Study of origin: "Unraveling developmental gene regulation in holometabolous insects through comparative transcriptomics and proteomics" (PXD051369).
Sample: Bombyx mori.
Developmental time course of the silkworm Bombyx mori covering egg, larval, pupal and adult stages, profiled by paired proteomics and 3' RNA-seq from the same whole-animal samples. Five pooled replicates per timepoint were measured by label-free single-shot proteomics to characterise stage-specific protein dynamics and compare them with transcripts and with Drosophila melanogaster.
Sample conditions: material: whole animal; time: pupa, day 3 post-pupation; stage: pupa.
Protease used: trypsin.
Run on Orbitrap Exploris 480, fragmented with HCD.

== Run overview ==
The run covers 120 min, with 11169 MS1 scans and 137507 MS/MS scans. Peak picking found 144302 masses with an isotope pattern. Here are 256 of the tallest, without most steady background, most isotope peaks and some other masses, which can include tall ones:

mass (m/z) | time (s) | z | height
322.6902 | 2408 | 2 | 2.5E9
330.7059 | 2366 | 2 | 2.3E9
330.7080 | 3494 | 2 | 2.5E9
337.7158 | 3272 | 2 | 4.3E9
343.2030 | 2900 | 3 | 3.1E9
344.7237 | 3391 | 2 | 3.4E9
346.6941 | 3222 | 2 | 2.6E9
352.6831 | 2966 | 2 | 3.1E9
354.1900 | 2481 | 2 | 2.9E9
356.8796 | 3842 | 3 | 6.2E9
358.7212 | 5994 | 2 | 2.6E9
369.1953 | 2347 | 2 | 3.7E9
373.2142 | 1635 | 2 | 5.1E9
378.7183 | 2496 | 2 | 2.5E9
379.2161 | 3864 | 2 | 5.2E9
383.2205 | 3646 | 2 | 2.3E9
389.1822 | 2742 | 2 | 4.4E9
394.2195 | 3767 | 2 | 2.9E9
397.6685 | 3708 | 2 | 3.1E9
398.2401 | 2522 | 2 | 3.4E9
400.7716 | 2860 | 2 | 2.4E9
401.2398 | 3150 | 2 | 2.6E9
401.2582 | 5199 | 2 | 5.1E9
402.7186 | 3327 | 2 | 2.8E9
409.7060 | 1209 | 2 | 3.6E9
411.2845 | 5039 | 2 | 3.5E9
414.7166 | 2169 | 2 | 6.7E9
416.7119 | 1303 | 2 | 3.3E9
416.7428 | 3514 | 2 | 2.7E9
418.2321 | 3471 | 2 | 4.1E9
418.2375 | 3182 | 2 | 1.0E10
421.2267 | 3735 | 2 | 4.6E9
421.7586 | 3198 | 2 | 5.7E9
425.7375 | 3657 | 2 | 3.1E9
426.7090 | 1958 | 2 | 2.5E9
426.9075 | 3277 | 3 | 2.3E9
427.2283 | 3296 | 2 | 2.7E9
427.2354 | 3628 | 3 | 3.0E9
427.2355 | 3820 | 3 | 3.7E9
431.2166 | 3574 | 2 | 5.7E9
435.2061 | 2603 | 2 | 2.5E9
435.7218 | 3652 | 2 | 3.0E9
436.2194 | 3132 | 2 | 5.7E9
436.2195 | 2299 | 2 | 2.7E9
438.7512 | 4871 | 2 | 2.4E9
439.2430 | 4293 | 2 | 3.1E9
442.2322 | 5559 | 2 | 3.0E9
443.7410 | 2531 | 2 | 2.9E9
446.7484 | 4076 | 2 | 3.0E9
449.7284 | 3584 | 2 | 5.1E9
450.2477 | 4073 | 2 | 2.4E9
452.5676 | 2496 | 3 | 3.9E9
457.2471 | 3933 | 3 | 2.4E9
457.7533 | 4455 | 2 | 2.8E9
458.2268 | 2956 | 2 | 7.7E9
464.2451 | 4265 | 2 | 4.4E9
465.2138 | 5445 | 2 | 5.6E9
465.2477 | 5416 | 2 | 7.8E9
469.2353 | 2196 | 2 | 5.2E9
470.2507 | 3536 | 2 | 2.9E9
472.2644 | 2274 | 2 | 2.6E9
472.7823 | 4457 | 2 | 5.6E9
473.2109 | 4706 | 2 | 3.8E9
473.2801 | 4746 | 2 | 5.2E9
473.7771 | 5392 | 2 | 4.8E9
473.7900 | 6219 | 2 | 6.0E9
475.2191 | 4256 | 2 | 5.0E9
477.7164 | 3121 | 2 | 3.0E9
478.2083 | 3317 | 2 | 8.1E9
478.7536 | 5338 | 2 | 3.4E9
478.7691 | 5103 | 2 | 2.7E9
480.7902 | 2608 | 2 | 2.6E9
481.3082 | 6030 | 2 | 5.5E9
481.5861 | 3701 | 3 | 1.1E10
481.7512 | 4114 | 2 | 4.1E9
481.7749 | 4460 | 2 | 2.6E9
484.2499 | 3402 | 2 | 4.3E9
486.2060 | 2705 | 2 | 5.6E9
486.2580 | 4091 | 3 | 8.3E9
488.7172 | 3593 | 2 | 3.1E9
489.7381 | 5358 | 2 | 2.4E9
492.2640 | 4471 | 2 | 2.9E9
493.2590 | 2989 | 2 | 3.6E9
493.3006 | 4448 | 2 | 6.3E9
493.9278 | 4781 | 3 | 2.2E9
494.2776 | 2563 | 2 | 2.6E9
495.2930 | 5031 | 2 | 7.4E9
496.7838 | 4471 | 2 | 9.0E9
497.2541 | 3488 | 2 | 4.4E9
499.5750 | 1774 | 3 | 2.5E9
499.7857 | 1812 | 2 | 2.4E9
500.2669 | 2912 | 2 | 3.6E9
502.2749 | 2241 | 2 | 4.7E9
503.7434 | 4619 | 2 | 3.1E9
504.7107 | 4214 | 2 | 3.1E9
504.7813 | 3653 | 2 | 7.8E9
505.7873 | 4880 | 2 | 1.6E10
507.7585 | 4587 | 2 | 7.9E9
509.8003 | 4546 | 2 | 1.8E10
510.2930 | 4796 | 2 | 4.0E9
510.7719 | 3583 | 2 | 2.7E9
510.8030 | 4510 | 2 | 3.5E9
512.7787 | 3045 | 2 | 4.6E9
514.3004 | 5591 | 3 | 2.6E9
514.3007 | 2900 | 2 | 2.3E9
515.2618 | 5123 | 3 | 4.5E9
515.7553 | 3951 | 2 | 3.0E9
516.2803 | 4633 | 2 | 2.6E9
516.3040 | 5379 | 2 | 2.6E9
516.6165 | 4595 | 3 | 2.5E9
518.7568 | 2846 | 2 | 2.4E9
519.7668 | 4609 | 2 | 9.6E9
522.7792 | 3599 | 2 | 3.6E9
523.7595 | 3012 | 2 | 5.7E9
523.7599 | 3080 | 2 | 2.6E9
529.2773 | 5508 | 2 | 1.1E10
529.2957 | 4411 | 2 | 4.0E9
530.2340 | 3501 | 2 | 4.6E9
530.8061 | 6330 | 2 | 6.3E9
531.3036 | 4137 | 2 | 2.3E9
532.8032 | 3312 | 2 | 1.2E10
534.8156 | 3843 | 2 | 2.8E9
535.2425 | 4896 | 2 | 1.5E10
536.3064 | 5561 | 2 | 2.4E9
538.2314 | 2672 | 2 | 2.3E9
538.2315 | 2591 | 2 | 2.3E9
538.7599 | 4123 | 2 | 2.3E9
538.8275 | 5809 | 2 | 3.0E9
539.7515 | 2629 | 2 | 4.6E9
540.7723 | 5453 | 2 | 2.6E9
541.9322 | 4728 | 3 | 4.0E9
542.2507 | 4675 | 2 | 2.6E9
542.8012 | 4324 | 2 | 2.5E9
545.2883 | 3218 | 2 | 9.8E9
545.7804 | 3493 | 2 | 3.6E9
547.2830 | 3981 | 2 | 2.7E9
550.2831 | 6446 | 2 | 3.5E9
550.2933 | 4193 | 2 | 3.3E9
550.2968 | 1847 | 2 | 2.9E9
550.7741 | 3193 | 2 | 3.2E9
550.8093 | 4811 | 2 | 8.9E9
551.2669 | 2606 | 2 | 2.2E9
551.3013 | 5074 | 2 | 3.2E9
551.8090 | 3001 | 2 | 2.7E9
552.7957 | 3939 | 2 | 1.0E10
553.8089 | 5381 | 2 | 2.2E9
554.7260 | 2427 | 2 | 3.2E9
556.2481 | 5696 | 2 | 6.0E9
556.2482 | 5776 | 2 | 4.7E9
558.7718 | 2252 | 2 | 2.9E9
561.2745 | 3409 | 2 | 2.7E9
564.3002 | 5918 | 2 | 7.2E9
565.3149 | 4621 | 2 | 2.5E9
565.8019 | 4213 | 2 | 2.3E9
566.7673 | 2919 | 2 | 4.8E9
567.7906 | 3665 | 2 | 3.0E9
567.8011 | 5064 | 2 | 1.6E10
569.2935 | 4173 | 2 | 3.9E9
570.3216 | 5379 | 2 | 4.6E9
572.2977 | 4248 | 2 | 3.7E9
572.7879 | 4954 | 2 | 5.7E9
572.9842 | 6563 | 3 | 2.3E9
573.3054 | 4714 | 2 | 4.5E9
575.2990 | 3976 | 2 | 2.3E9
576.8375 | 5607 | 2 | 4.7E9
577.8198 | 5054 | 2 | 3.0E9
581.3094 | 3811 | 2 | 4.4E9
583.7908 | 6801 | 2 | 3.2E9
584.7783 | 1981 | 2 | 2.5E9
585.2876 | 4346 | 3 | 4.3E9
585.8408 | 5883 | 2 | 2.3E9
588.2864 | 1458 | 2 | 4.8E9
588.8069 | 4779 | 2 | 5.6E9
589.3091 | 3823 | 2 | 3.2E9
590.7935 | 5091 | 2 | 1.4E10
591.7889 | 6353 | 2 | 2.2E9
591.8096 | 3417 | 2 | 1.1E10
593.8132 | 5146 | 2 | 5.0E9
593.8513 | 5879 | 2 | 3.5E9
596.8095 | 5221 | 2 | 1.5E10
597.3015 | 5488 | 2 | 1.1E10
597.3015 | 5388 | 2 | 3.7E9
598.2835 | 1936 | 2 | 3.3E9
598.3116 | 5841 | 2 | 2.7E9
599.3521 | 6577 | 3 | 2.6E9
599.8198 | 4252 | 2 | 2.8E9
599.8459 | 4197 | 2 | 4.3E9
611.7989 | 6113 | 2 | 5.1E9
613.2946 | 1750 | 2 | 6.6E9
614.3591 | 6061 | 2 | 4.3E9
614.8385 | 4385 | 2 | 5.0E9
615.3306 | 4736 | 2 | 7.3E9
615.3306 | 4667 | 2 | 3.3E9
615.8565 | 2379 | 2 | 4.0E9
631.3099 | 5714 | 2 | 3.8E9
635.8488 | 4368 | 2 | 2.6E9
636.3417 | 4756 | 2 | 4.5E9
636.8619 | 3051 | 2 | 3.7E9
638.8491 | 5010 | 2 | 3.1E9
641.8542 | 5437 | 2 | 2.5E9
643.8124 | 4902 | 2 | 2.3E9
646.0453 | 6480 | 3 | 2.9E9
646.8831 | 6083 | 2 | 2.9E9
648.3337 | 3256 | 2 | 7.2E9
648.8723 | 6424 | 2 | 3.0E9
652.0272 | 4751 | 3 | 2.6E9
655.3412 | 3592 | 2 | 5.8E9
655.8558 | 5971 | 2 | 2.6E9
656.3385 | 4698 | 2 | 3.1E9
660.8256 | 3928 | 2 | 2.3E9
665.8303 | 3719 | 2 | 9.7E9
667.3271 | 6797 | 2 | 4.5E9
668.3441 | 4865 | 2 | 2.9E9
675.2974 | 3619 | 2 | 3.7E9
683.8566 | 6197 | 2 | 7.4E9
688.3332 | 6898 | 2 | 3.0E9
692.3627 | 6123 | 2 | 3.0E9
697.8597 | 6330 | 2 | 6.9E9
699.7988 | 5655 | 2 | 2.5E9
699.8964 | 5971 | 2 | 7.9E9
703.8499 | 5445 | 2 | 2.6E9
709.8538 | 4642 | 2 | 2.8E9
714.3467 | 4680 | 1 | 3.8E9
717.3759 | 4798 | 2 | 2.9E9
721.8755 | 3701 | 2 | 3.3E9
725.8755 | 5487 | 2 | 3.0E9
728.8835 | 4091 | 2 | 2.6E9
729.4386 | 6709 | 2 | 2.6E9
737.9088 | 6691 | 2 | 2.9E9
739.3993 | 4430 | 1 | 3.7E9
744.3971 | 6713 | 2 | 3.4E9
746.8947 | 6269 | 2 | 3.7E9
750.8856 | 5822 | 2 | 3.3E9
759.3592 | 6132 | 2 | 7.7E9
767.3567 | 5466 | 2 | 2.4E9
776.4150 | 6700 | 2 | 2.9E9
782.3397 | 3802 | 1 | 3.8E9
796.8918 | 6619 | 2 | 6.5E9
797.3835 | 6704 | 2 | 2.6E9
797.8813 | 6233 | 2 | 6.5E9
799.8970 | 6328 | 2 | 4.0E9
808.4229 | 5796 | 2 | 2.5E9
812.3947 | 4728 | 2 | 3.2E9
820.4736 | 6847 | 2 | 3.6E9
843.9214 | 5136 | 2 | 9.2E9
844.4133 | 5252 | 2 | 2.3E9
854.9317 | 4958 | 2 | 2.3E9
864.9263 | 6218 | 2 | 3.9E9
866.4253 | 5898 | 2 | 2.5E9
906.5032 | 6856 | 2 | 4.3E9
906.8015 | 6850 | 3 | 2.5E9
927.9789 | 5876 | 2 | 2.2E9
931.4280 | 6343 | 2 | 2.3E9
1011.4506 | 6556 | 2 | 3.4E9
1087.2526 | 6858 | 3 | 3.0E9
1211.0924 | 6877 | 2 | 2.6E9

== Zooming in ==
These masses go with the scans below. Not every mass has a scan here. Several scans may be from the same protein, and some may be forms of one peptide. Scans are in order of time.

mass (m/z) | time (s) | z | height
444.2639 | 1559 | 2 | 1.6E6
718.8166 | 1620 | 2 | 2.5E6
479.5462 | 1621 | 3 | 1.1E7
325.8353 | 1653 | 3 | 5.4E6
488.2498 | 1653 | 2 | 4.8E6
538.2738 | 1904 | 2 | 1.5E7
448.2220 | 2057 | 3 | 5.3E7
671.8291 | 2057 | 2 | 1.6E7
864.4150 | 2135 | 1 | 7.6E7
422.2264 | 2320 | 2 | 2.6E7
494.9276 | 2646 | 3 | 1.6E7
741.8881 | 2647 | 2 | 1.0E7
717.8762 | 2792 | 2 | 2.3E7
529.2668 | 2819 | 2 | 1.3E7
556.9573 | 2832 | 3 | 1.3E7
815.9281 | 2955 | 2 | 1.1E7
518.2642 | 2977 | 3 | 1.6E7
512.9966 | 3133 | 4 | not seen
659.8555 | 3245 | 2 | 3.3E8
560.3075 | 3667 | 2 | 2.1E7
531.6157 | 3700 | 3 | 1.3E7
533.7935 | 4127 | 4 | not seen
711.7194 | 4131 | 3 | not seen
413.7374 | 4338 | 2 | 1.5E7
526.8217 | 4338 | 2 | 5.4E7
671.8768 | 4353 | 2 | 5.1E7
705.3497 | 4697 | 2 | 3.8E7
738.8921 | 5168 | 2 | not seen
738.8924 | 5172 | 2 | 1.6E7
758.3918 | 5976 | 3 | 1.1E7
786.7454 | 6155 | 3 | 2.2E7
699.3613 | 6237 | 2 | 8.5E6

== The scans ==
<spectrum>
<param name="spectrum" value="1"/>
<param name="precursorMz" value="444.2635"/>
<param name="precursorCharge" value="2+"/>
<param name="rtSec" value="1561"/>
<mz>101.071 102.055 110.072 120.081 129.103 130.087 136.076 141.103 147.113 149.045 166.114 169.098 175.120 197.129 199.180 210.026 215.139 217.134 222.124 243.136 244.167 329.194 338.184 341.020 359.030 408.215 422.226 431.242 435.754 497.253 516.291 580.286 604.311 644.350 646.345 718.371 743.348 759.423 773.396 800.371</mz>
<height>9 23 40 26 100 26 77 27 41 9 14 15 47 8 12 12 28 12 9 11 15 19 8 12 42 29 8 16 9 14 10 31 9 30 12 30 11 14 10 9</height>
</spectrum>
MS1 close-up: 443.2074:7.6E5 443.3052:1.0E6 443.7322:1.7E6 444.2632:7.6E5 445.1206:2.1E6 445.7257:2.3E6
Proposed peptide: KIQELEK
Confidence: 85%
Other possibilities: anything else, probability 15%
Protein: KETTIN (Bmkettin, Q8T103)
Peak assignments: {"147.113": "y1", "646.345": "y5", "759.423": "y6", "129.103": "y1-H2O", "130.087": "y1-NH3", "435.754": "parent-NH3 2+", "101.071": "imm. Q", "102.055": "imm. E"}

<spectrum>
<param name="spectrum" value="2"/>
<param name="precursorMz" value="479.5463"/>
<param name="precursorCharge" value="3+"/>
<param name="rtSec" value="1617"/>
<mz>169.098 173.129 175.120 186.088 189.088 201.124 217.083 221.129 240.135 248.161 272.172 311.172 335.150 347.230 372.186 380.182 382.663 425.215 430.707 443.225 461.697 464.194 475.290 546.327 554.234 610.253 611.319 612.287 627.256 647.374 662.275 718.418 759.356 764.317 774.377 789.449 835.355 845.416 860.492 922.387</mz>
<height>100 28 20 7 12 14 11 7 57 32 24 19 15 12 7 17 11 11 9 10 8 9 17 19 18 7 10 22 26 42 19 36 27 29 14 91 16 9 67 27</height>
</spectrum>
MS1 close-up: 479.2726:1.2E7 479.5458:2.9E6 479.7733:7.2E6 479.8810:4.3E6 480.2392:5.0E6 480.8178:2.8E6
Proposed peptide: LSEGQSAHYEC[Carbamidomethyl]R
Confidence: 99%
Protein: KETTIN (Bmkettin, Q8T103)
Peak assignments: {"175.120": "y1", "335.150": "y2", "464.194": "y3", "627.256": "y4", "764.317": "y5", "382.663": "y5 2+", "835.355": "y6", "922.387": "y7", "461.697": "y7 2+", "554.234": "y9 2+", "662.275": "y11 2+", "201.124": "b2", "173.129": "a2"}

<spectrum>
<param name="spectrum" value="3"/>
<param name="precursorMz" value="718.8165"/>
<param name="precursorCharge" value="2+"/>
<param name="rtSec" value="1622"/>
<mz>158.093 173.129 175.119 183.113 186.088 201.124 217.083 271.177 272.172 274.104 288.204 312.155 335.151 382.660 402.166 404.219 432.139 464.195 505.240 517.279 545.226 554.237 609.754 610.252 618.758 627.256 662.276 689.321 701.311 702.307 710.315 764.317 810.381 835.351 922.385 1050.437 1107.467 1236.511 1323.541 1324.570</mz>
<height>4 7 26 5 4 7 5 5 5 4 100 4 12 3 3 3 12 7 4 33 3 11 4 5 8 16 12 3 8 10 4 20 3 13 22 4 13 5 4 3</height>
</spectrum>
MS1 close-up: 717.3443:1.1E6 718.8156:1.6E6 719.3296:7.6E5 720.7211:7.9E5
Same neutral mass as scan 2, in a different charge state and at about the same time. Recurring here: that scan's y2, y3, y4, y5, y6, y7, y9 2+ and y11 2+.
Proposed peptide: LSEGQSAHYEC[Carbamidomethyl]R
Confidence: 99%
Protein: KETTIN (Bmkettin, Q8T103)
Peak assignments: {"175.119": "y1", "335.151": "y2", "464.195": "y3", "627.256": "y4", "764.317": "y5", "835.351": "y6", "922.385": "y7", "1050.437": "y8", "1107.467": "y9", "554.237": "y9 2+", "1236.511": "y10", "618.758": "y10 2+", "1323.541": "y11", "662.276": "y11 2+", "201.124": "b2", "810.381": "b8", "158.093": "y1-NH3", "545.226": "y9-H2O 2+", "609.754": "y10-H2O 2+", "610.252": "y10-NH3 2+", "183.113": "b2-H2O", "312.155": "b3-H2O", "173.129": "a2", "186.088": "int GQ", "217.083": "int SE", "274.104": "int SEG", "402.166": "int SEGQ"}

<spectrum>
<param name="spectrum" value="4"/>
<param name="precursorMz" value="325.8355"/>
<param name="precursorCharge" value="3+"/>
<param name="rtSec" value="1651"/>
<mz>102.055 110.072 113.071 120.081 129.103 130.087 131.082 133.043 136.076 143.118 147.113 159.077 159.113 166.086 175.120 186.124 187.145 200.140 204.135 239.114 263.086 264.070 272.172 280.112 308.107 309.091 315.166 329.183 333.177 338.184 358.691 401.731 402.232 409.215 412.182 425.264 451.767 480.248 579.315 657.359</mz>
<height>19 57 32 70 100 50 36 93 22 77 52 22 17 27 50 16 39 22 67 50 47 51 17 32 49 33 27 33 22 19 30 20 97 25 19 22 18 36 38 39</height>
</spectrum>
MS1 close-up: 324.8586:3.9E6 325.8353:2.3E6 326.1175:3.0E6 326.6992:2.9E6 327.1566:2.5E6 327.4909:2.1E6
Proposed peptide: GTTHVFEGK
Confidence: 99%
Protein: KETTIN (Bmkettin, Q8T103)
Peak assignments: {"147.113": "y1", "204.135": "y2", "333.177": "y3", "480.248": "y4", "579.315": "y5", "358.691": "y6 2+", "409.215": "y7 2+", "159.077": "b2", "129.103": "y1-H2O", "130.087": "y1-NH3", "186.124": "y2-H2O", "315.166": "y3-H2O", "131.082": "a2", "338.184": "int THV", "102.055": "imm. E", "110.072": "imm. H", "120.081": "imm. F"}

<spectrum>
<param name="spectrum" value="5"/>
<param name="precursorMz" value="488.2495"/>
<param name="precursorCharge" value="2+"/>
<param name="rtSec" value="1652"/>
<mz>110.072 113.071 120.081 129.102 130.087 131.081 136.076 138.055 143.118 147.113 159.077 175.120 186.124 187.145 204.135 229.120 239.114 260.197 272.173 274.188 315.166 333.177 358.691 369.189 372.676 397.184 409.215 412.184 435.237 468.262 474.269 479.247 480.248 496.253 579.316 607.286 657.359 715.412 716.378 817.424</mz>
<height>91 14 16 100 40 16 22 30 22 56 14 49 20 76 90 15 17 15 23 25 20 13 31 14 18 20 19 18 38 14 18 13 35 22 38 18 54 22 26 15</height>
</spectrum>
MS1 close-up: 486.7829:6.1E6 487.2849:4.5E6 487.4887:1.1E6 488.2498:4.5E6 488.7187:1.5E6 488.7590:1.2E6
The same neutral mass as scan 4, at another charge and at about the same time. Recurring here: scan 4's b2, y1, y2, y3, y4, y5, y6 2+ and y7 2+.
Proposed peptide: GTTHVFEGK
Confidence: 99%
Protein: KETTIN (Bmkettin, Q8T103)
Peak assignments: {"147.113": "y1", "204.135": "y2", "333.177": "y3", "480.248": "y4", "579.316": "y5", "716.378": "y6", "358.691": "y6 2+", "817.424": "y7", "409.215": "y7 2+", "159.077": "b2", "397.184": "b4", "496.253": "b5", "129.102": "y1-H2O", "130.087": "y1-NH3", "186.124": "y2-H2O", "315.166": "y3-H2O", "131.081": "a2", "369.189": "a4", "468.262": "a5", "479.247": "parent-H2O 2+", "239.114": "int TH", "110.072": "imm. H", "120.081": "imm. F"}

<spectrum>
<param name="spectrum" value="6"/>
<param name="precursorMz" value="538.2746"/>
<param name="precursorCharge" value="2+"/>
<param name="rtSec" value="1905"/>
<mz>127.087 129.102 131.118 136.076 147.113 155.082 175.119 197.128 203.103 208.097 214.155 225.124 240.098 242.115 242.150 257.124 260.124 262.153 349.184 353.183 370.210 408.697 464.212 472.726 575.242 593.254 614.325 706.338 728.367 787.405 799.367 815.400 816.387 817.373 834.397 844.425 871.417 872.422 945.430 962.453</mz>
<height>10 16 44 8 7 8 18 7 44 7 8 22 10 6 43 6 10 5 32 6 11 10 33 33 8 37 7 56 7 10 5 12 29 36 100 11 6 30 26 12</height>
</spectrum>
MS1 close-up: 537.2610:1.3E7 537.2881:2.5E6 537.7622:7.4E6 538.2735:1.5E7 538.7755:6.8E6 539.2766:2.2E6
Proposed peptide: IQQLEDSSR
Confidence: 99%
Protein: KETTIN (Bmkettin, Q8T103)
Peak assignments: {"175.119": "y1", "262.153": "y2", "349.184": "y3", "464.212": "y4", "593.254": "y5", "706.338": "y6", "834.397": "y7", "962.453": "y8", "242.150": "b2", "370.210": "b3", "575.242": "y5-H2O", "816.387": "y7-H2O", "817.373": "y7-NH3", "408.697": "y7-H2O 2+", "945.430": "y8-NH3", "472.726": "y8-H2O 2+", "225.124": "b2-NH3", "353.183": "b3-NH3", "214.155": "a2", "257.124": "int QQ"}

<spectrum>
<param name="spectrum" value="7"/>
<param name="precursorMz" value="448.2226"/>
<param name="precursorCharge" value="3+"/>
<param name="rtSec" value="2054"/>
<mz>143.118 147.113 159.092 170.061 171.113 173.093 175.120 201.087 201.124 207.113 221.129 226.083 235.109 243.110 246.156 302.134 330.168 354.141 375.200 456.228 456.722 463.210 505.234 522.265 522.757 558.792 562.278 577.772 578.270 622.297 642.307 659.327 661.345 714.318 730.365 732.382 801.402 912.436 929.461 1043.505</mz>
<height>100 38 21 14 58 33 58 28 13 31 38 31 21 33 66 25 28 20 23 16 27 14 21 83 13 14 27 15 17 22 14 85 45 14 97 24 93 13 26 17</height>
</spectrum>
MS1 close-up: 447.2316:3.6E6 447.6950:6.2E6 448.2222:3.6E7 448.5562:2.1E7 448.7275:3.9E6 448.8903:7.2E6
Proposed peptide: VAENQAAHFEAR
Confidence: 99%
Protein: KETTIN (Bmkettin, Q8T103)
Peak assignments: {"175.120": "y1", "246.156": "y2", "375.200": "y3", "522.265": "y4", "659.327": "y5", "330.168": "y5 2+", "730.365": "y6", "801.402": "y7", "929.461": "y8", "1043.505": "y9", "622.297": "y11 2+", "171.113": "b2", "642.307": "y5-NH3", "912.436": "y8-NH3", "456.228": "y8-H2O 2+", "456.722": "y8-NH3 2+", "577.772": "y10-H2O 2+", "143.118": "a2", "173.093": "int AE-CO", "201.087": "int AE", "243.110": "int NQ", "578.270": "y10-H2O 2+ M+1"}

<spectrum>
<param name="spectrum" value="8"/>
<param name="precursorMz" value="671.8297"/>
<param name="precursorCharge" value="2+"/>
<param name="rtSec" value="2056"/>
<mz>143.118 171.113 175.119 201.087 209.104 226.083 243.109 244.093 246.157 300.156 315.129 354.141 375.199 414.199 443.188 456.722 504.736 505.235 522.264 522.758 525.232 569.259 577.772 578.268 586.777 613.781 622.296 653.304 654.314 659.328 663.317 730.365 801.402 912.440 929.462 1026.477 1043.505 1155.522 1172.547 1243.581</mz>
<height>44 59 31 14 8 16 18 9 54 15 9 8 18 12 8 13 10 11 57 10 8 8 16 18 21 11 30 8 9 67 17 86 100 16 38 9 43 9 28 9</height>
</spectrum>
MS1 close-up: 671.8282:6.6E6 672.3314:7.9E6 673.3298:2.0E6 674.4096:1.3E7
Same neutral mass as scan 7, at another charge and at about the same time. Recurring here: that scan's y3, y4, y5, y6, y7, y8, y9 and y11 2+.
Proposed peptide: VAENQAAHFEAR
Confidence: 99%
Protein: KETTIN (Bmkettin, Q8T103)
Peak assignments: {"175.119": "y1", "246.157": "y2", "375.199": "y3", "522.264": "y4", "659.328": "y5", "730.365": "y6", "801.402": "y7", "929.462": "y8", "1043.505": "y9", "1172.547": "y10", "586.777": "y10 2+", "1243.581": "y11", "622.296": "y11 2+", "171.113": "b2", "300.156": "b3", "414.199": "b4", "912.440": "y8-NH3", "456.722": "y8-NH3 2+", "1026.477": "y9-NH3", "1155.522": "y10-NH3", "577.772": "y10-H2O 2+", "578.268": "y10-NH3 2+", "613.781": "y11-NH3 2+", "525.232": "b5-NH3", "143.118": "a2", "663.317": "parent-NH3 2+", "201.087": "int AE", "209.104": "int AH", "226.083": "int EN-H2O", "243.109": "int NQ", "244.093": "int EN", "315.129": "int AEN", "443.188": "int AENQ"}

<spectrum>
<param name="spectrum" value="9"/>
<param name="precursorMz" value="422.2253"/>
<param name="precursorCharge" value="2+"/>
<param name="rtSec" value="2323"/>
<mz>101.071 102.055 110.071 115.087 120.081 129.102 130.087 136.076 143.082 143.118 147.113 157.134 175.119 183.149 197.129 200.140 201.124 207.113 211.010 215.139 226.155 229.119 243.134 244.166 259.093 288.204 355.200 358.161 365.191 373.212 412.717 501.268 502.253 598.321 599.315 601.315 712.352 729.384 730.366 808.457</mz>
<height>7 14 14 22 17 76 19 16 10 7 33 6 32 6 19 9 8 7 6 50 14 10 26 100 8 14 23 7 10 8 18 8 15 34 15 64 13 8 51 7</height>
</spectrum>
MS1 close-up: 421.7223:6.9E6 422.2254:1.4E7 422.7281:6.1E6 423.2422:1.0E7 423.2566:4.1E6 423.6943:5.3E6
Proposed peptide: IEVEEPK
Confidence: 90%
Other possibilities: LEVEEPK, probability 5%
Mass alone cannot separate the I and L versions.
Protein: KETTIN (Bmkettin, Q8T103)
Peak assignments for the leading candidate: {"147.113": "y1", "244.166": "y2", "373.212": "y3", "502.253": "y4", "601.315": "y5", "730.366": "y6", "243.134": "b2", "129.102": "y1-H2O", "130.087": "y1-NH3", "226.155": "y2-H2O", "355.200": "y3-H2O", "712.352": "y6-H2O", "215.139": "a2", "201.124": "int EV-CO", "229.119": "int EV", "259.093": "int EE", "358.161": "int EVE", "102.055": "imm. E"}

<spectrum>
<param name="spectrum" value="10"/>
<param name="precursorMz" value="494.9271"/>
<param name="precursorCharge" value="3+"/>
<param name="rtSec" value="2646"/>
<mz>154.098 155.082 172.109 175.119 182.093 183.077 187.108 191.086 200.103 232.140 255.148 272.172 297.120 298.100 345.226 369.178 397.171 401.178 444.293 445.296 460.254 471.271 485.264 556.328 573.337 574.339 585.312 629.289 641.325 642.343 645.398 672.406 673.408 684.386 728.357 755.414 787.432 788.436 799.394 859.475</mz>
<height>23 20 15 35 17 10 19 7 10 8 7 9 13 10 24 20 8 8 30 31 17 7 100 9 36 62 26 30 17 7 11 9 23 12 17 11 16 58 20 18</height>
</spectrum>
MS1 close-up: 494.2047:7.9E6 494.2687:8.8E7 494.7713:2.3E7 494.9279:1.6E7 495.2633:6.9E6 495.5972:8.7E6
Proposed peptide: REDVEVAVNQAPR
Confidence: 99%
Protein: KETTIN (Bmkettin, Q8T103)
Peak assignments: {"175.119": "y1", "272.172": "y2", "172.109": "y3 2+", "471.271": "y4", "585.312": "y5", "684.386": "y6", "755.414": "y7", "401.178": "b3", "629.289": "b5", "728.357": "b6", "799.394": "b7", "255.148": "y2-NH3"}

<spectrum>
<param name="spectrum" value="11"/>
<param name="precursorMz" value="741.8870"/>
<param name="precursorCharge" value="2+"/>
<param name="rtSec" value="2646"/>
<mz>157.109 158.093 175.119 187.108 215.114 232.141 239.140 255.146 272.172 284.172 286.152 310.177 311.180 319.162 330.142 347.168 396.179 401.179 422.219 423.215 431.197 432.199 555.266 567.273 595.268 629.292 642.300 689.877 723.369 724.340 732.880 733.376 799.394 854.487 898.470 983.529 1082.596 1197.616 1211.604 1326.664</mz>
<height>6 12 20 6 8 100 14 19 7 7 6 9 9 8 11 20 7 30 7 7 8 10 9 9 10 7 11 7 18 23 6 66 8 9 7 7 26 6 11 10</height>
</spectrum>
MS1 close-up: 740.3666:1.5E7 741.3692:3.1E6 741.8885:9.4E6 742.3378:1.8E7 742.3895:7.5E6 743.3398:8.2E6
Same neutral mass as scan 10, in a different charge state and at about the same time. Recurring here: scan 10's b3, b5, b7, y1 and y2.
Proposed peptide: REDVEVAVNQAPR
Confidence: 99%
Protein: KETTIN (Bmkettin, Q8T103)
Peak assignments: {"175.119": "y1", "272.172": "y2", "854.487": "y8", "983.529": "y9", "1082.596": "y10", "1197.616": "y11", "1326.664": "y12", "286.152": "b2", "401.179": "b3", "629.292": "b5", "799.394": "b7", "898.470": "b8", "1211.604": "b11", "157.109": "y1-H2O", "158.093": "y1-NH3", "255.146": "y2-NH3", "732.880": "parent-H2O 2+", "733.376": "parent-NH3 2+"}

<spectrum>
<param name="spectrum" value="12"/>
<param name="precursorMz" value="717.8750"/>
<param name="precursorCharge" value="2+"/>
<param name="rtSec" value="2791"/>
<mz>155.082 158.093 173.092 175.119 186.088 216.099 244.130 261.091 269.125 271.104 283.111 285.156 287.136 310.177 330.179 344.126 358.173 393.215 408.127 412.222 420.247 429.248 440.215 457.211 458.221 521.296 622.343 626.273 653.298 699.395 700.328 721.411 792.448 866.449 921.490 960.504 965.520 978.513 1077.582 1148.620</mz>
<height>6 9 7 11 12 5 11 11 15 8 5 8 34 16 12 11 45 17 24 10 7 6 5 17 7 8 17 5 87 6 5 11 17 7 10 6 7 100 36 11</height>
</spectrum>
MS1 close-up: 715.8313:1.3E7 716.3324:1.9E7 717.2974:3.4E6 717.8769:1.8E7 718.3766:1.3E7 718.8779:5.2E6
Proposed peptide: ATNAVGEAVTTSSVK
Confidence: 99%
Protein: KETTIN (Bmkettin, Q8T103)
Peak assignments: {"420.247": "y4", "521.296": "y5", "622.343": "y6", "721.411": "y7", "792.448": "y8", "921.490": "y9", "978.513": "y10", "1077.582": "y11", "1148.620": "y12", "173.092": "b2", "287.136": "b3", "358.173": "b4", "960.504": "y10-H2O", "155.082": "b2-H2O", "269.125": "b3-H2O", "440.215": "b5-NH3", "626.273": "b7-NH3", "330.179": "a4", "158.093": "int NA-CO", "186.088": "int NA", "216.099": "int TN", "285.156": "int NAV"}

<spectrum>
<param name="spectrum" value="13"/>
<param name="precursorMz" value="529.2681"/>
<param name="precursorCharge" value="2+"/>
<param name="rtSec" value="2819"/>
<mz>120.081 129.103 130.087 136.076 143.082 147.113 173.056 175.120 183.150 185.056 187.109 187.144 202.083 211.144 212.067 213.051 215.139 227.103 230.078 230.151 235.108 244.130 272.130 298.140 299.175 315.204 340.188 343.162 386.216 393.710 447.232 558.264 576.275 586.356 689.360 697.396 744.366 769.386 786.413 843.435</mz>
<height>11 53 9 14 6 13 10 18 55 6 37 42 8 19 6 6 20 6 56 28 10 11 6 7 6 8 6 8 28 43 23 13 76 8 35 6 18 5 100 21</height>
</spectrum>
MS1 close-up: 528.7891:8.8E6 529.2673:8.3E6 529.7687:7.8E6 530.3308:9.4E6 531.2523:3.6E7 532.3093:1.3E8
Proposed peptide: N[Deamidated]GVPIEASNR
Confidence: 95%
Protein: KETTIN (Bmkettin, Q8T103)
Peak assignments: {"175.120": "y1", "447.232": "y4", "576.275": "y5", "689.360": "y6", "786.413": "y7", "393.710": "y7 2+", "173.056": "b2", "558.264": "y5-H2O", "244.130": "a3", "340.188": "int PIE"}

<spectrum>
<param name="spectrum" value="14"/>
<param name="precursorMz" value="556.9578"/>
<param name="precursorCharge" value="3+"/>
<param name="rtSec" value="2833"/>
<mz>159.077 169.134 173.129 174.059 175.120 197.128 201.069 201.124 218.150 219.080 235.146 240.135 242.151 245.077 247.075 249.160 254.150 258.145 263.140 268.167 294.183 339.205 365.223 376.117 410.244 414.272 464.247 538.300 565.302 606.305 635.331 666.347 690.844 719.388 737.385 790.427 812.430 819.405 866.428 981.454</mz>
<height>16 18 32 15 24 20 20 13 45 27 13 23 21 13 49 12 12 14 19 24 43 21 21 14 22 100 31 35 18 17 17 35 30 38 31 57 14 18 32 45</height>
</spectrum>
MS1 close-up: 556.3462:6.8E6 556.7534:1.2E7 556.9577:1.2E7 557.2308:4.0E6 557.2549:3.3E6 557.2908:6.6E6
Proposed peptide: ASLQLESQHESALQK
Confidence: 60%
Other possibilities: anything else, probability 40%
Protein: KETTIN (Bmkettin, Q8T103), if the peptide is right
Peak assignments: {"812.430": "y7", "635.331": "y11 2+", "159.077": "b2", "258.145": "y2-NH3", "690.844": "y12-NH3 2+", "254.150": "b3-H2O"}
Probably mixed in: MDEATAEFAK/2 at m/z 556.75, with y2 218.150, b2 247.075, b3 376.117, y5 565.302, y6 666.347, y7 737.385, y8 866.428, y9 981.454

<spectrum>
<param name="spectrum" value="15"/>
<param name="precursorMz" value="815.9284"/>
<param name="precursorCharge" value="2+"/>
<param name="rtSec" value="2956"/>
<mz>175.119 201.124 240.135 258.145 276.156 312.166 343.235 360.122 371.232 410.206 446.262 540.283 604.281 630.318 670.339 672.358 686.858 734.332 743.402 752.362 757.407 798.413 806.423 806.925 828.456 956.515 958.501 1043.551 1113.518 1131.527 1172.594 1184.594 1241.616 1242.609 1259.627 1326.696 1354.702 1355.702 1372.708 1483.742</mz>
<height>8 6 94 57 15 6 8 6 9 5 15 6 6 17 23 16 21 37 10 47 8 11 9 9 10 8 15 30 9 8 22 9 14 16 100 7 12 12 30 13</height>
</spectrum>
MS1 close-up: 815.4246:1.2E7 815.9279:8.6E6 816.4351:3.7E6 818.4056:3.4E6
Proposed peptide: GSIISESQRPEGLEK with an M+1 precursor
Confidence: 99%
Protein: KETTIN (Bmkettin, Q8T103)
Peak assignments: {"276.156": "y2", "446.262": "y4", "672.358": "y6", "828.456": "y7", "956.515": "y8", "1043.551": "y9", "1172.594": "y10", "1259.627": "y11", "630.318": "y11 2+", "1372.708": "y12", "686.858": "y12 2+", "743.402": "y13 2+", "258.145": "b3", "371.232": "b4", "958.501": "b9", "1184.594": "b11", "1241.616": "b12", "1354.702": "b13", "1483.742": "b14", "1242.609": "y11-NH3", "240.135": "b3-H2O", "343.235": "a4", "806.423": "parent-H2O 2+", "201.124": "int SI", "806.925": "parent-H2O 2+ M+1", "1355.702": "b13 M+1"}

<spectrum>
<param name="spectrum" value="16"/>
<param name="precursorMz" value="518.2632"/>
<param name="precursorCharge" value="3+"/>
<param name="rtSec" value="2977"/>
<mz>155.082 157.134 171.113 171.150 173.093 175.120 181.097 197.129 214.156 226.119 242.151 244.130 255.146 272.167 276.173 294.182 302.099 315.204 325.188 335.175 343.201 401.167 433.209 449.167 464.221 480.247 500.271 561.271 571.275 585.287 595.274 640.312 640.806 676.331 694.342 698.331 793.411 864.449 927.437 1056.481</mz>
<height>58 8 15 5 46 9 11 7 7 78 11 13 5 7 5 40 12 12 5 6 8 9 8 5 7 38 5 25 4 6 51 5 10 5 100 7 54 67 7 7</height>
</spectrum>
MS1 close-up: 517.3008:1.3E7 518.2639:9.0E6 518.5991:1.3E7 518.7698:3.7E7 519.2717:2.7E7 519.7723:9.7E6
Proposed peptide: AAIQLETQHPEGMK
Confidence: 90%
Protein: KETTIN (Bmkettin, Q8T103)
Peak assignments: {"335.175": "y3", "464.221": "y4", "561.271": "y5", "698.331": "y6", "927.437": "y8", "1056.481": "y9", "585.287": "y10 2+", "640.312": "y11-H2O 2+", "640.806": "y11-NH3 2+"}

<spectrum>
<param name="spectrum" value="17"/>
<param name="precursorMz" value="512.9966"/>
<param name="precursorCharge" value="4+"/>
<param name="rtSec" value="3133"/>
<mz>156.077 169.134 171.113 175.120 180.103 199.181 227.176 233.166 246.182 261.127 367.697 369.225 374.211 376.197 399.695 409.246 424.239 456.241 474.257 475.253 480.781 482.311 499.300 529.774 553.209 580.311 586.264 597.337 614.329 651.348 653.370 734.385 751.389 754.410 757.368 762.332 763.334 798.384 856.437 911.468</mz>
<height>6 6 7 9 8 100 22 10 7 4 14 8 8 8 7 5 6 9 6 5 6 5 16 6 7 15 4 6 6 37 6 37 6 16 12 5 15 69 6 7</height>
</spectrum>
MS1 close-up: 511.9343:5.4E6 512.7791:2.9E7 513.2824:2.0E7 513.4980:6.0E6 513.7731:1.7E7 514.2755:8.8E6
Proposed peptide: TAHFEC[Carbamidomethyl]QVEPVHDPNLR
Confidence: 90%
Protein: KETTIN (Bmkettin, Q8T103)
Peak assignments: {"175.120": "y1", "499.300": "y4", "614.329": "y5", "751.389": "y6", "376.197": "y6 2+", "474.257": "y8 2+", "586.264": "b5", "529.774": "y9-H2O 2+"}
Probably mixed in: LIM[Oxidation]AGNYVK/2 at m/z 512.78, with b2 227.176, y2 246.182, b3 374.211, y3 409.246, y5 580.311, y6 651.348, y7 798.384, y8 911.468

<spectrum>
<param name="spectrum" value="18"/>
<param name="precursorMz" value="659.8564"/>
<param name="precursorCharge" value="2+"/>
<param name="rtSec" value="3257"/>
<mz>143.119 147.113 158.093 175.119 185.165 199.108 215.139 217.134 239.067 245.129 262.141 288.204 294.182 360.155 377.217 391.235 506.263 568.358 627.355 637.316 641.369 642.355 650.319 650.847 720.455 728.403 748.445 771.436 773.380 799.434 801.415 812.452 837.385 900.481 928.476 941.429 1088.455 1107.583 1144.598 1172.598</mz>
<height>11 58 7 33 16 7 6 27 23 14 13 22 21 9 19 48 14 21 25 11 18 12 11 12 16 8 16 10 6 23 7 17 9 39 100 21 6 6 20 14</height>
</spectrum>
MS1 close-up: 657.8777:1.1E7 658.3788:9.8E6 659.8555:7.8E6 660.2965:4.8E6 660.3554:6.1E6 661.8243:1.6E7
Proposed peptide: IRELESAEPFK
Confidence: 99%
Protein: KETTIN (Bmkettin, Q8T103)
Peak assignments: {"147.113": "y1", "294.182": "y2", "391.235": "y3", "641.369": "b5", "728.403": "b6", "799.434": "b7", "928.476": "b8", "1172.598": "b10", "771.436": "a7", "900.481": "a8", "1144.598": "a10", "650.847": "parent-H2O 2+"}

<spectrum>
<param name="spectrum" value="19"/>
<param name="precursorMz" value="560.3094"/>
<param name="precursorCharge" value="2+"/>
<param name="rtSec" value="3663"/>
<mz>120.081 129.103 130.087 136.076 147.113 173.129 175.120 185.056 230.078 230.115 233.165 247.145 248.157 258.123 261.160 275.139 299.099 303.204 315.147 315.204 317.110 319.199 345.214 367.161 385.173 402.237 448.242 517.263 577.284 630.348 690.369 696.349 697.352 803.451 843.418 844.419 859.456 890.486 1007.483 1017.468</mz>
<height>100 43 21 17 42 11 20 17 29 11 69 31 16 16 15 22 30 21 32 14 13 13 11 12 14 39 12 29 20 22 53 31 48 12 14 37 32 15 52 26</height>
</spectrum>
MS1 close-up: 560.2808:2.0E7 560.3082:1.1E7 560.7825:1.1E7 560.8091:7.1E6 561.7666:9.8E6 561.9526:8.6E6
Proposed peptide: FITQLN[Deamidated]GPTK
Confidence: 99%
Protein: KETTIN (Bmkettin, Q8T103)
Peak assignments: {"147.113": "y1", "345.214": "y3", "402.237": "y4", "517.263": "y5", "630.348": "y6", "859.456": "y8", "261.160": "b2", "129.103": "y1-H2O", "130.087": "y1-NH3", "233.165": "a2", "120.081": "imm. F"}

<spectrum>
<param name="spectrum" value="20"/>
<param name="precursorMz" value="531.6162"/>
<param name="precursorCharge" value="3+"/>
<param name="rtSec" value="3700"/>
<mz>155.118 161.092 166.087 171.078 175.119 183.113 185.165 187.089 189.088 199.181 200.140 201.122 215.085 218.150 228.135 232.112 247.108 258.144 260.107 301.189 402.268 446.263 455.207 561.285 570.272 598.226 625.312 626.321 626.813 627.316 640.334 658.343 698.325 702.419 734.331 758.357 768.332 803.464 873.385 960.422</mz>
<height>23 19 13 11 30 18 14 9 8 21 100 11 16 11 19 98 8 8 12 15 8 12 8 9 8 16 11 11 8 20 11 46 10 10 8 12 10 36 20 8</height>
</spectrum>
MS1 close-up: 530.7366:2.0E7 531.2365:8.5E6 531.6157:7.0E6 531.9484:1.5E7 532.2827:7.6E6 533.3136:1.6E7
Proposed peptide: NIILDTQHPN[Deamidated]GLEK
Confidence: 90%
Protein: KETTIN (Bmkettin, Q8T103)
Peak assignments: {"446.263": "y4", "561.285": "y5", "658.343": "y6", "570.272": "y10 2+", "626.813": "y11 2+", "228.135": "b2", "258.144": "y2-H2O", "640.334": "y6-H2O", "200.140": "a2"}

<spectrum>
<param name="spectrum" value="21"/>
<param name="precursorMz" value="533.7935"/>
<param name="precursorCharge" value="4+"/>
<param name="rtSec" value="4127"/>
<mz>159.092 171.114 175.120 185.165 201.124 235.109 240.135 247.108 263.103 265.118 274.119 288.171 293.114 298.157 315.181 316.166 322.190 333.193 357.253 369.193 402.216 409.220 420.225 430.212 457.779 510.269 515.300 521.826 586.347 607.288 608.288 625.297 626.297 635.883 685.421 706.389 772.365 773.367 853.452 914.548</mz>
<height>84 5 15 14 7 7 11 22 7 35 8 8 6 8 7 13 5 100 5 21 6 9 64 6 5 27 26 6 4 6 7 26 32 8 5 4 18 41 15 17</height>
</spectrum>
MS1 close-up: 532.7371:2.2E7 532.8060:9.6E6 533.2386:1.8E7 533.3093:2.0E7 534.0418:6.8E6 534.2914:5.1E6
Proposed peptide: AVQDDSFVVEKPQFGKPIK
Confidence: 90%
Protein: KETTIN (Bmkettin, Q8T103)
Peak assignments: {"357.253": "y3", "914.548": "y8", "457.779": "y8 2+", "521.826": "y9 2+", "586.347": "y10 2+", "635.883": "y11 2+", "685.421": "y12 2+", "171.114": "b2"}

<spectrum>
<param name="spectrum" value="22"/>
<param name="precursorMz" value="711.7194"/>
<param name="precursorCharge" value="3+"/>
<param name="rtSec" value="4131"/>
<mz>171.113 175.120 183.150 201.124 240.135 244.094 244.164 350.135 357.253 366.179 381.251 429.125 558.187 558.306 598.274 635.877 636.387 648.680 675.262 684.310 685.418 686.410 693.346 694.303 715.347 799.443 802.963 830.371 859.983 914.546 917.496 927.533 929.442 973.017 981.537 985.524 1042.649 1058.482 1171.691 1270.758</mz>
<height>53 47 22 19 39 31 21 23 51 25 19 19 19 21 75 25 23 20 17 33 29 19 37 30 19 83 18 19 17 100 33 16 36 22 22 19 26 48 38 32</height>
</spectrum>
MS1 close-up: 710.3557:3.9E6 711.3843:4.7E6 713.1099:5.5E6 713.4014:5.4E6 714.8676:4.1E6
Proposed peptide: AVQDDSFVVEKPQFGKPIK with an M+1 precursor
Confidence: 99%
Protein: KETTIN (Bmkettin, Q8T103)
Peak assignments: {"357.253": "y3", "914.546": "y8", "1042.649": "y9", "1171.691": "y10", "1270.758": "y11", "635.877": "y11 2+", "685.418": "y12 2+", "859.983": "y15 2+", "917.496": "y16 2+", "981.537": "y17 2+", "171.113": "b2", "973.017": "y17-NH3 2+", "350.135": "int DSF", "558.306": "int PQFGK"}

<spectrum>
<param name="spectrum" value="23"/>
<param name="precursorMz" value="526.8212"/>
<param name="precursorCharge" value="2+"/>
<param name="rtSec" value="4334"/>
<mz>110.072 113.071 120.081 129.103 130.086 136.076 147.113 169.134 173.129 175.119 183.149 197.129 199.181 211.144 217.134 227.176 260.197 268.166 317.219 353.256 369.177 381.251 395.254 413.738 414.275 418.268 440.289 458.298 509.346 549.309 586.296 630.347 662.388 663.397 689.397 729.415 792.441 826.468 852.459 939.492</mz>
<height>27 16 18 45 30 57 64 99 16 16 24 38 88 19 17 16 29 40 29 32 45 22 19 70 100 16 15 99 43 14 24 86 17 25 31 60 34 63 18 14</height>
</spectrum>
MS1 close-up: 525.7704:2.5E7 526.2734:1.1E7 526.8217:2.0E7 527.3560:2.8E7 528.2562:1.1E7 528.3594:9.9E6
Proposed peptide: LIPVGDPTLK
Confidence: 99%
Protein: KETTIN (Bmkettin, Q8T103)
Peak assignments: {"147.113": "y1", "260.197": "y2", "458.298": "y4", "630.347": "y6", "729.415": "y7", "826.468": "y8", "413.738": "y8 2+", "227.176": "b2", "129.103": "y1-H2O", "130.086": "y1-NH3", "440.289": "y4-H2O", "199.181": "a2", "169.134": "int PV-CO", "183.149": "int IP-CO", "197.129": "int PV", "211.144": "int IP", "369.177": "int PVGD"}

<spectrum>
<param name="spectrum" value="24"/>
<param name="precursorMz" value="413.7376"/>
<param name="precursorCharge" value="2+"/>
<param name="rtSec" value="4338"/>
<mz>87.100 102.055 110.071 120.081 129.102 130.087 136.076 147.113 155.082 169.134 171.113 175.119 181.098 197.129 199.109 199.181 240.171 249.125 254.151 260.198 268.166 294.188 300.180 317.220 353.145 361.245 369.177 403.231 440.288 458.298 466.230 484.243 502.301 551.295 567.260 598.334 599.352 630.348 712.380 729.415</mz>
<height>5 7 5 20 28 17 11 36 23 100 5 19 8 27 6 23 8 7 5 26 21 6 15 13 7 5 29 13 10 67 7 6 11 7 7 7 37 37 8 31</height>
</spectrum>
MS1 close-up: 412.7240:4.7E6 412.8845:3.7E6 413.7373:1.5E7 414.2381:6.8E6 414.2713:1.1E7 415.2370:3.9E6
Against scan 23, the neutral mass is about 226.17 Da lighter. The two peak together, so the shorter may have broken off the longer in the ion source. The peaks in common include that scan's y1, y2, y4, y6 and y7.
Proposed peptide: PVGDPTLK
Confidence: 99%
Protein: KETTIN (Bmkettin, Q8T103)
Peak assignments: {"147.113": "y1", "260.198": "y2", "361.245": "y3", "458.298": "y4", "630.348": "y6", "729.415": "y7", "197.129": "b2", "254.151": "b3", "369.177": "b4", "466.230": "b5", "129.102": "y1-H2O", "130.087": "y1-NH3", "440.288": "y4-H2O", "169.134": "a2", "171.113": "int PT-CO", "181.098": "int PT-H2O", "199.109": "int PT"}

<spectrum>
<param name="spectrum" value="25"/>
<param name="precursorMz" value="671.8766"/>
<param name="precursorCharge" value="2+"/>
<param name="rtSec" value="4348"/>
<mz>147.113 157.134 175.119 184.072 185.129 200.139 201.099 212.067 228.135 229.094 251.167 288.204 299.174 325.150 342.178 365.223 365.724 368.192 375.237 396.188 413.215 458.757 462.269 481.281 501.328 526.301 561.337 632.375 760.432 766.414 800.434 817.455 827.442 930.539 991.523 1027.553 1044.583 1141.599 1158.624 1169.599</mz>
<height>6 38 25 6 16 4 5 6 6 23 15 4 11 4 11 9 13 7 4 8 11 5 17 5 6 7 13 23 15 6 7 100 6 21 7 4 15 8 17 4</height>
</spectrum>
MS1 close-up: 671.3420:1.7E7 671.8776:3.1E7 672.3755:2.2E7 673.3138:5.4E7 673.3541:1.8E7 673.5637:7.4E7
Proposed peptide: AINNLGQAVSSIR
Confidence: 99%
Protein: KETTIN (Bmkettin, Q8T103)
Peak assignments: {"175.119": "y1", "288.204": "y2", "375.237": "y3", "462.269": "y4", "561.337": "y5", "632.375": "y6", "760.432": "y7", "817.455": "y8", "930.539": "y9", "1044.583": "y10", "1158.624": "y11", "185.129": "b2", "299.174": "b3", "413.215": "b4", "526.301": "b5", "800.434": "y8-NH3", "1027.553": "y10-NH3", "1141.599": "y11-NH3", "396.188": "b4-NH3", "157.134": "a2", "200.139": "int IN-CO", "201.099": "int NN-CO", "228.135": "int IN", "229.094": "int NN", "342.178": "int INN"}

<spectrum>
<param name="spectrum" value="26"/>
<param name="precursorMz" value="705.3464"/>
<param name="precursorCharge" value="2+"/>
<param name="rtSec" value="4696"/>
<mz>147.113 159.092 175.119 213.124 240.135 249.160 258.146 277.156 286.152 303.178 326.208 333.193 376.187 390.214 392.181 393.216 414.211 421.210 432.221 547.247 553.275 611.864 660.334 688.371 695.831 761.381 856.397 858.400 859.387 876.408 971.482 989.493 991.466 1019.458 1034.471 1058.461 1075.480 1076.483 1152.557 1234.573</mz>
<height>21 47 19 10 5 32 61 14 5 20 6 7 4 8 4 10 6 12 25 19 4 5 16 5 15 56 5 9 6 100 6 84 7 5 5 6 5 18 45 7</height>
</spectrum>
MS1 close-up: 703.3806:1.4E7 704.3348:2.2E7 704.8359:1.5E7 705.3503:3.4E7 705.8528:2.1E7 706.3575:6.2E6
Proposed peptide: SGLYLDTLDEQR
Confidence: 90%
Protein: KETTIN (Bmkettin, Q8T103)
Peak assignments: {"175.119": "y1", "303.178": "y2", "432.221": "y3", "547.247": "y4", "660.334": "y5", "761.381": "y6", "876.408": "y7", "989.493": "y8", "1152.557": "y9", "258.146": "b3", "421.210": "b4", "286.152": "y2-NH3", "414.211": "y3-H2O", "858.400": "y7-H2O", "859.387": "y7-NH3", "971.482": "y8-H2O", "240.135": "b3-H2O", "393.216": "a4", "249.160": "int LY-CO", "277.156": "int LY", "392.181": "int YLD"}

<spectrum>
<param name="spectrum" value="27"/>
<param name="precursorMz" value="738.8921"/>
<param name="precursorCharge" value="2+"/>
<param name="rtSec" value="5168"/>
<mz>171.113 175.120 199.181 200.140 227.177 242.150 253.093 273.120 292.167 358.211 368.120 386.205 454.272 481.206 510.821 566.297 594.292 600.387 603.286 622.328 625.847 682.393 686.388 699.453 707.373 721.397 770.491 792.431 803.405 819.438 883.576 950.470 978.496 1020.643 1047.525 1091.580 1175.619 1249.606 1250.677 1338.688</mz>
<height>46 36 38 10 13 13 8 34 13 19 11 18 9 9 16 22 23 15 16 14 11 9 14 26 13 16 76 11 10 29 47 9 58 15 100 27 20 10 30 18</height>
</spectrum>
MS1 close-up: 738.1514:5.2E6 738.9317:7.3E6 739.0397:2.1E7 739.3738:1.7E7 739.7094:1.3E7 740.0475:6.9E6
Proposed peptide: ASNLLGEAVTTAAMK
Confidence: 90%
Protein: KETTIN (Bmkettin, Q8T103)
Peak assignments: {"622.328": "y6", "721.397": "y7", "792.431": "y8", "978.496": "y10", "1091.580": "y11", "273.120": "b3", "386.205": "b4", "358.211": "a4"}
Probably mixed in: VAATEEYLYKPFSIGENGAR/3 at m/z 739.04, with b2 171.113, y1 175.120, b3 242.150, y6 603.286, y8 803.405, y9 950.470, y10 1047.525, y11 1175.619, y12 1338.688

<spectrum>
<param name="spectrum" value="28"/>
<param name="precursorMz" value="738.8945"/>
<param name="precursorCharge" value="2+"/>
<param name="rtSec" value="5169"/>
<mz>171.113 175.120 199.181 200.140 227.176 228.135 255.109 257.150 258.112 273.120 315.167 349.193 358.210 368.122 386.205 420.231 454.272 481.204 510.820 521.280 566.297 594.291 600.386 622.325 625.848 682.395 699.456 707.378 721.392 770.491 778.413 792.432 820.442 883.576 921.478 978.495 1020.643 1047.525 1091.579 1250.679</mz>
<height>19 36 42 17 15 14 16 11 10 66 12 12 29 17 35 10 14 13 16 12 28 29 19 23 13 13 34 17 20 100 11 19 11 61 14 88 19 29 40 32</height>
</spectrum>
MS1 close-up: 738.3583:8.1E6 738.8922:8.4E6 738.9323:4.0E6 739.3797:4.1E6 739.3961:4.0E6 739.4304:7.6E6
The same precursor as scan 27 and at about the same time. Recurring here: that scan's b3, b4, y6, y7, y8, y10 and y11.
Proposed peptide: ASNLLGEAVTTAAMK
Confidence: 99%
Protein: KETTIN (Bmkettin, Q8T103)
Peak assignments: {"349.193": "y3", "420.231": "y4", "521.280": "y5", "622.325": "y6", "721.392": "y7", "792.432": "y8", "921.478": "y9", "978.495": "y10", "1091.579": "y11", "273.120": "b3", "386.205": "b4", "255.109": "b3-H2O", "358.210": "a4", "258.112": "int GEA", "315.167": "int SNL"}

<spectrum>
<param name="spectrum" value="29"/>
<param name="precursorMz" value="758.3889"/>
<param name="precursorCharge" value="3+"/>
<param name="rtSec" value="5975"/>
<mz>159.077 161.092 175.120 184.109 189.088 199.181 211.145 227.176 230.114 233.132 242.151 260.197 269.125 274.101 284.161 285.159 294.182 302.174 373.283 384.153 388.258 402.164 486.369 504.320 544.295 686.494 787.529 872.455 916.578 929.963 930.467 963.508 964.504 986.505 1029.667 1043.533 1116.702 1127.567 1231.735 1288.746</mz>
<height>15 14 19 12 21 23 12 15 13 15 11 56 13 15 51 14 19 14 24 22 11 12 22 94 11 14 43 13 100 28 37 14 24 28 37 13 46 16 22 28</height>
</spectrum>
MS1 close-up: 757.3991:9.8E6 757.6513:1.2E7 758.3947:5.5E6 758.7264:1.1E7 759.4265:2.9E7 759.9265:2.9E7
Proposed peptide: STIIDQAMRPESWEQIQLK
Confidence: 90%
Protein: KETTIN (Bmkettin, Q8T103)
Peak assignments: {"260.197": "y2", "388.258": "y3", "872.455": "y14 2+", "929.963": "y15 2+", "986.505": "y16 2+", "189.088": "b2", "302.174": "b3", "284.161": "b3-H2O", "161.092": "a2", "930.467": "y15 2+ M+1"}

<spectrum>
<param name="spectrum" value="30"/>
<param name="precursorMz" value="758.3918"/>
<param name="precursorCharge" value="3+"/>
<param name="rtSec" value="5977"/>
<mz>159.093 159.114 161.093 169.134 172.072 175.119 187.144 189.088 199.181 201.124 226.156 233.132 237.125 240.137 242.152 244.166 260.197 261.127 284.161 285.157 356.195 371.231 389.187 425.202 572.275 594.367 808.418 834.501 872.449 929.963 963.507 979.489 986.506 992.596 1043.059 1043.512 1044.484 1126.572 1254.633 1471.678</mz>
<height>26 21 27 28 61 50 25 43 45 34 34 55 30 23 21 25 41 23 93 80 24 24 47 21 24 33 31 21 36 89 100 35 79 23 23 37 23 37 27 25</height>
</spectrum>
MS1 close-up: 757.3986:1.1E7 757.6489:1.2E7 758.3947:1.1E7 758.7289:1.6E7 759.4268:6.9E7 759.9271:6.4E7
Same precursor as scan 29 and at about the same time. The peaks in common include that scan's b2, y2, y14 2+, y15 2+ and y16 2+.
Proposed peptide: STIIDQAMRPESWEQIQLK
Confidence: 90%
Protein: KETTIN (Bmkettin, Q8T103)
Peak assignments: {"260.197": "y2", "808.418": "y13 2+", "872.449": "y14 2+", "929.963": "y15 2+", "986.506": "y16 2+", "189.088": "b2", "371.231": "y3-NH3", "284.161": "b3-H2O", "161.093": "a2", "159.093": "imm. W"}
Probably mixed in: M[Oxidation]IQYPVFSTWAR/2 at m/z 757.88, with y1 175.119, b2 261.127, b3 389.187, y8 963.507, y9 1126.572, y10 1254.633

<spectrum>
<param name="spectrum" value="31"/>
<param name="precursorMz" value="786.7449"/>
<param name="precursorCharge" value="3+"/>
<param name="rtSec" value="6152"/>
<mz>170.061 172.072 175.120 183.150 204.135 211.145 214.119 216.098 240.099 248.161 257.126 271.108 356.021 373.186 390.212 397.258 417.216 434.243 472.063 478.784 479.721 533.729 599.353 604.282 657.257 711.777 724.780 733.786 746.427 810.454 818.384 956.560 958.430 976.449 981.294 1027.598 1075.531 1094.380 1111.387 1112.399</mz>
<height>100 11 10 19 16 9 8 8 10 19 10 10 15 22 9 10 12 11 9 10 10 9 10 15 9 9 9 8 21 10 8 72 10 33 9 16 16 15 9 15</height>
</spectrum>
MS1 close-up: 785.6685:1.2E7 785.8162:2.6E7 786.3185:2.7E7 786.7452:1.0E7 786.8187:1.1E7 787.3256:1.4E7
Proposed peptide: VPEMFVDTGVQQAPIFTTHLK
Confidence: 90%
Protein: KETTIN (Bmkettin, Q8T103)
Peak assignments: {"397.258": "y3", "599.353": "y5", "746.427": "y6", "956.560": "y8", "478.784": "y8 2+", "1027.598": "y9", "604.282": "b5", "818.384": "b7", "976.449": "b9", "958.430": "b9-H2O"}

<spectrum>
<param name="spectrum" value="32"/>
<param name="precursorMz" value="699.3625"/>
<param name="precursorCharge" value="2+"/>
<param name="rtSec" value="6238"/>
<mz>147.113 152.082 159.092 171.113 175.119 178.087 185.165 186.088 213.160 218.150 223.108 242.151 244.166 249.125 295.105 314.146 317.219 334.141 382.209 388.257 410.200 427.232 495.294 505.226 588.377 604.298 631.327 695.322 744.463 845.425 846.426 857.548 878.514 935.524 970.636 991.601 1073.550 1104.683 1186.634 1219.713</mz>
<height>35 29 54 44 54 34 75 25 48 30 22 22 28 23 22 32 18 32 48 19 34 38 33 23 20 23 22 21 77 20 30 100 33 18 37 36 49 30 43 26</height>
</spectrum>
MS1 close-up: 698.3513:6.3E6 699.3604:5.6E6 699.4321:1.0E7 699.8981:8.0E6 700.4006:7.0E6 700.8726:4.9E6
Proposed peptide: FEWYINGVELK
Confidence: 35%
Other possibilities: anything else, probability 65%
Protein: KETTIN (Bmkettin, Q8T103), if the peptide is right
Peak assignments: {"147.113": "y1", "935.524": "y8", "249.125": "a2", "159.092": "imm. W"}
Probably mixed in: LGANAILGVSLAVAK/2 at m/z 698.93, with b2 171.113, y2 218.150, b3 242.151, y3 317.219, y4 388.257, b5 427.232, y8 744.463, y9 857.548, y10 970.636

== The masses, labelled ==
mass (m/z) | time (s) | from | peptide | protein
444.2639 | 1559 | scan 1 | KIQELEK | Bmkettin
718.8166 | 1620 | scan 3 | LSEGQSAHYEC[Carbamidomethyl]R | Bmkettin
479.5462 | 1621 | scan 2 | LSEGQSAHYEC[Carbamidomethyl]R | Bmkettin
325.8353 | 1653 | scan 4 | GTTHVFEGK | Bmkettin
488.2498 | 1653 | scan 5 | GTTHVFEGK | Bmkettin
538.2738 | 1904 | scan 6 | IQQLEDSSR | Bmkettin
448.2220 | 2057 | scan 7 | VAENQAAHFEAR | Bmkettin
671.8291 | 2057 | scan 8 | VAENQAAHFEAR | Bmkettin
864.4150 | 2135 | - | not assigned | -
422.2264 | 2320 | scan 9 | IEVEEPK | Bmkettin
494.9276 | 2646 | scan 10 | REDVEVAVNQAPR | Bmkettin
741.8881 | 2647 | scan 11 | REDVEVAVNQAPR | Bmkettin
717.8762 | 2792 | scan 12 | ATNAVGEAVTTSSVK | Bmkettin
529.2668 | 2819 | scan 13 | N[Deamidated]GVPIEASNR | Bmkettin
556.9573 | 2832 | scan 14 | ASLQLESQHESALQK (uncertain) | Bmkettin, if the peptide is right
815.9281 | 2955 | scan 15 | GSIISESQRPEGLEK with an M+1 precursor | Bmkettin
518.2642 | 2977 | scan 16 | AAIQLETQHPEGMK | Bmkettin
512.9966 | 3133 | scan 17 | TAHFEC[Carbamidomethyl]QVEPVHDPNLR | Bmkettin
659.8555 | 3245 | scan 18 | IRELESAEPFK | Bmkettin
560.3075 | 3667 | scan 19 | FITQLN[Deamidated]GPTK | Bmkettin
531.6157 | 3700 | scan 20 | NIILDTQHPN[Deamidated]GLEK | Bmkettin
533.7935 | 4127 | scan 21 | AVQDDSFVVEKPQFGKPIK | Bmkettin
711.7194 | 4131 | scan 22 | AVQDDSFVVEKPQFGKPIK with an M+1 precursor | Bmkettin
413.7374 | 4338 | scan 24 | PVGDPTLK | Bmkettin
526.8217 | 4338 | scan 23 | LIPVGDPTLK | Bmkettin
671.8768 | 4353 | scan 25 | AINNLGQAVSSIR | Bmkettin
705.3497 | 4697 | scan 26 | SGLYLDTLDEQR | Bmkettin
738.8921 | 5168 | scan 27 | ASNLLGEAVTTAAMK | Bmkettin
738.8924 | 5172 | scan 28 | ASNLLGEAVTTAAMK | Bmkettin
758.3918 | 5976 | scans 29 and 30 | STIIDQAMRPESWEQIQLK | Bmkettin
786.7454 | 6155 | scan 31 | VPEMFVDTGVQQAPIFTTHLK | Bmkettin
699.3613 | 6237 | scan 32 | FEWYINGVELK (only a guess) | Bmkettin, if the peptide is right

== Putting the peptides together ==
- Scans 1, 2, 3, 4, 5, 6, 7, 8, 9, 10, 11, 12, 13, 15, 16, 17, 18, 19, 20, 21, 22, 23, 24, 25, 26, 27, 28, 29, 30 and 31: 23 peptides of KETTIN (Bmkettin, Q8T103). These scans cover residues 1723-1734, 1750-1759, 1822-1830, 1834-1868, 1922-1934, 1968-1986, 2055-2069, 2074-2085, 2088-2094, 2207-2220, 2233-2239, 2251-2276, 2339-2364, 2401-2410, 2454-2468, 2473-2486, 2605-2623 and 2630-2650 of its 4816 residues. Scans 14 and 32 may belong here too.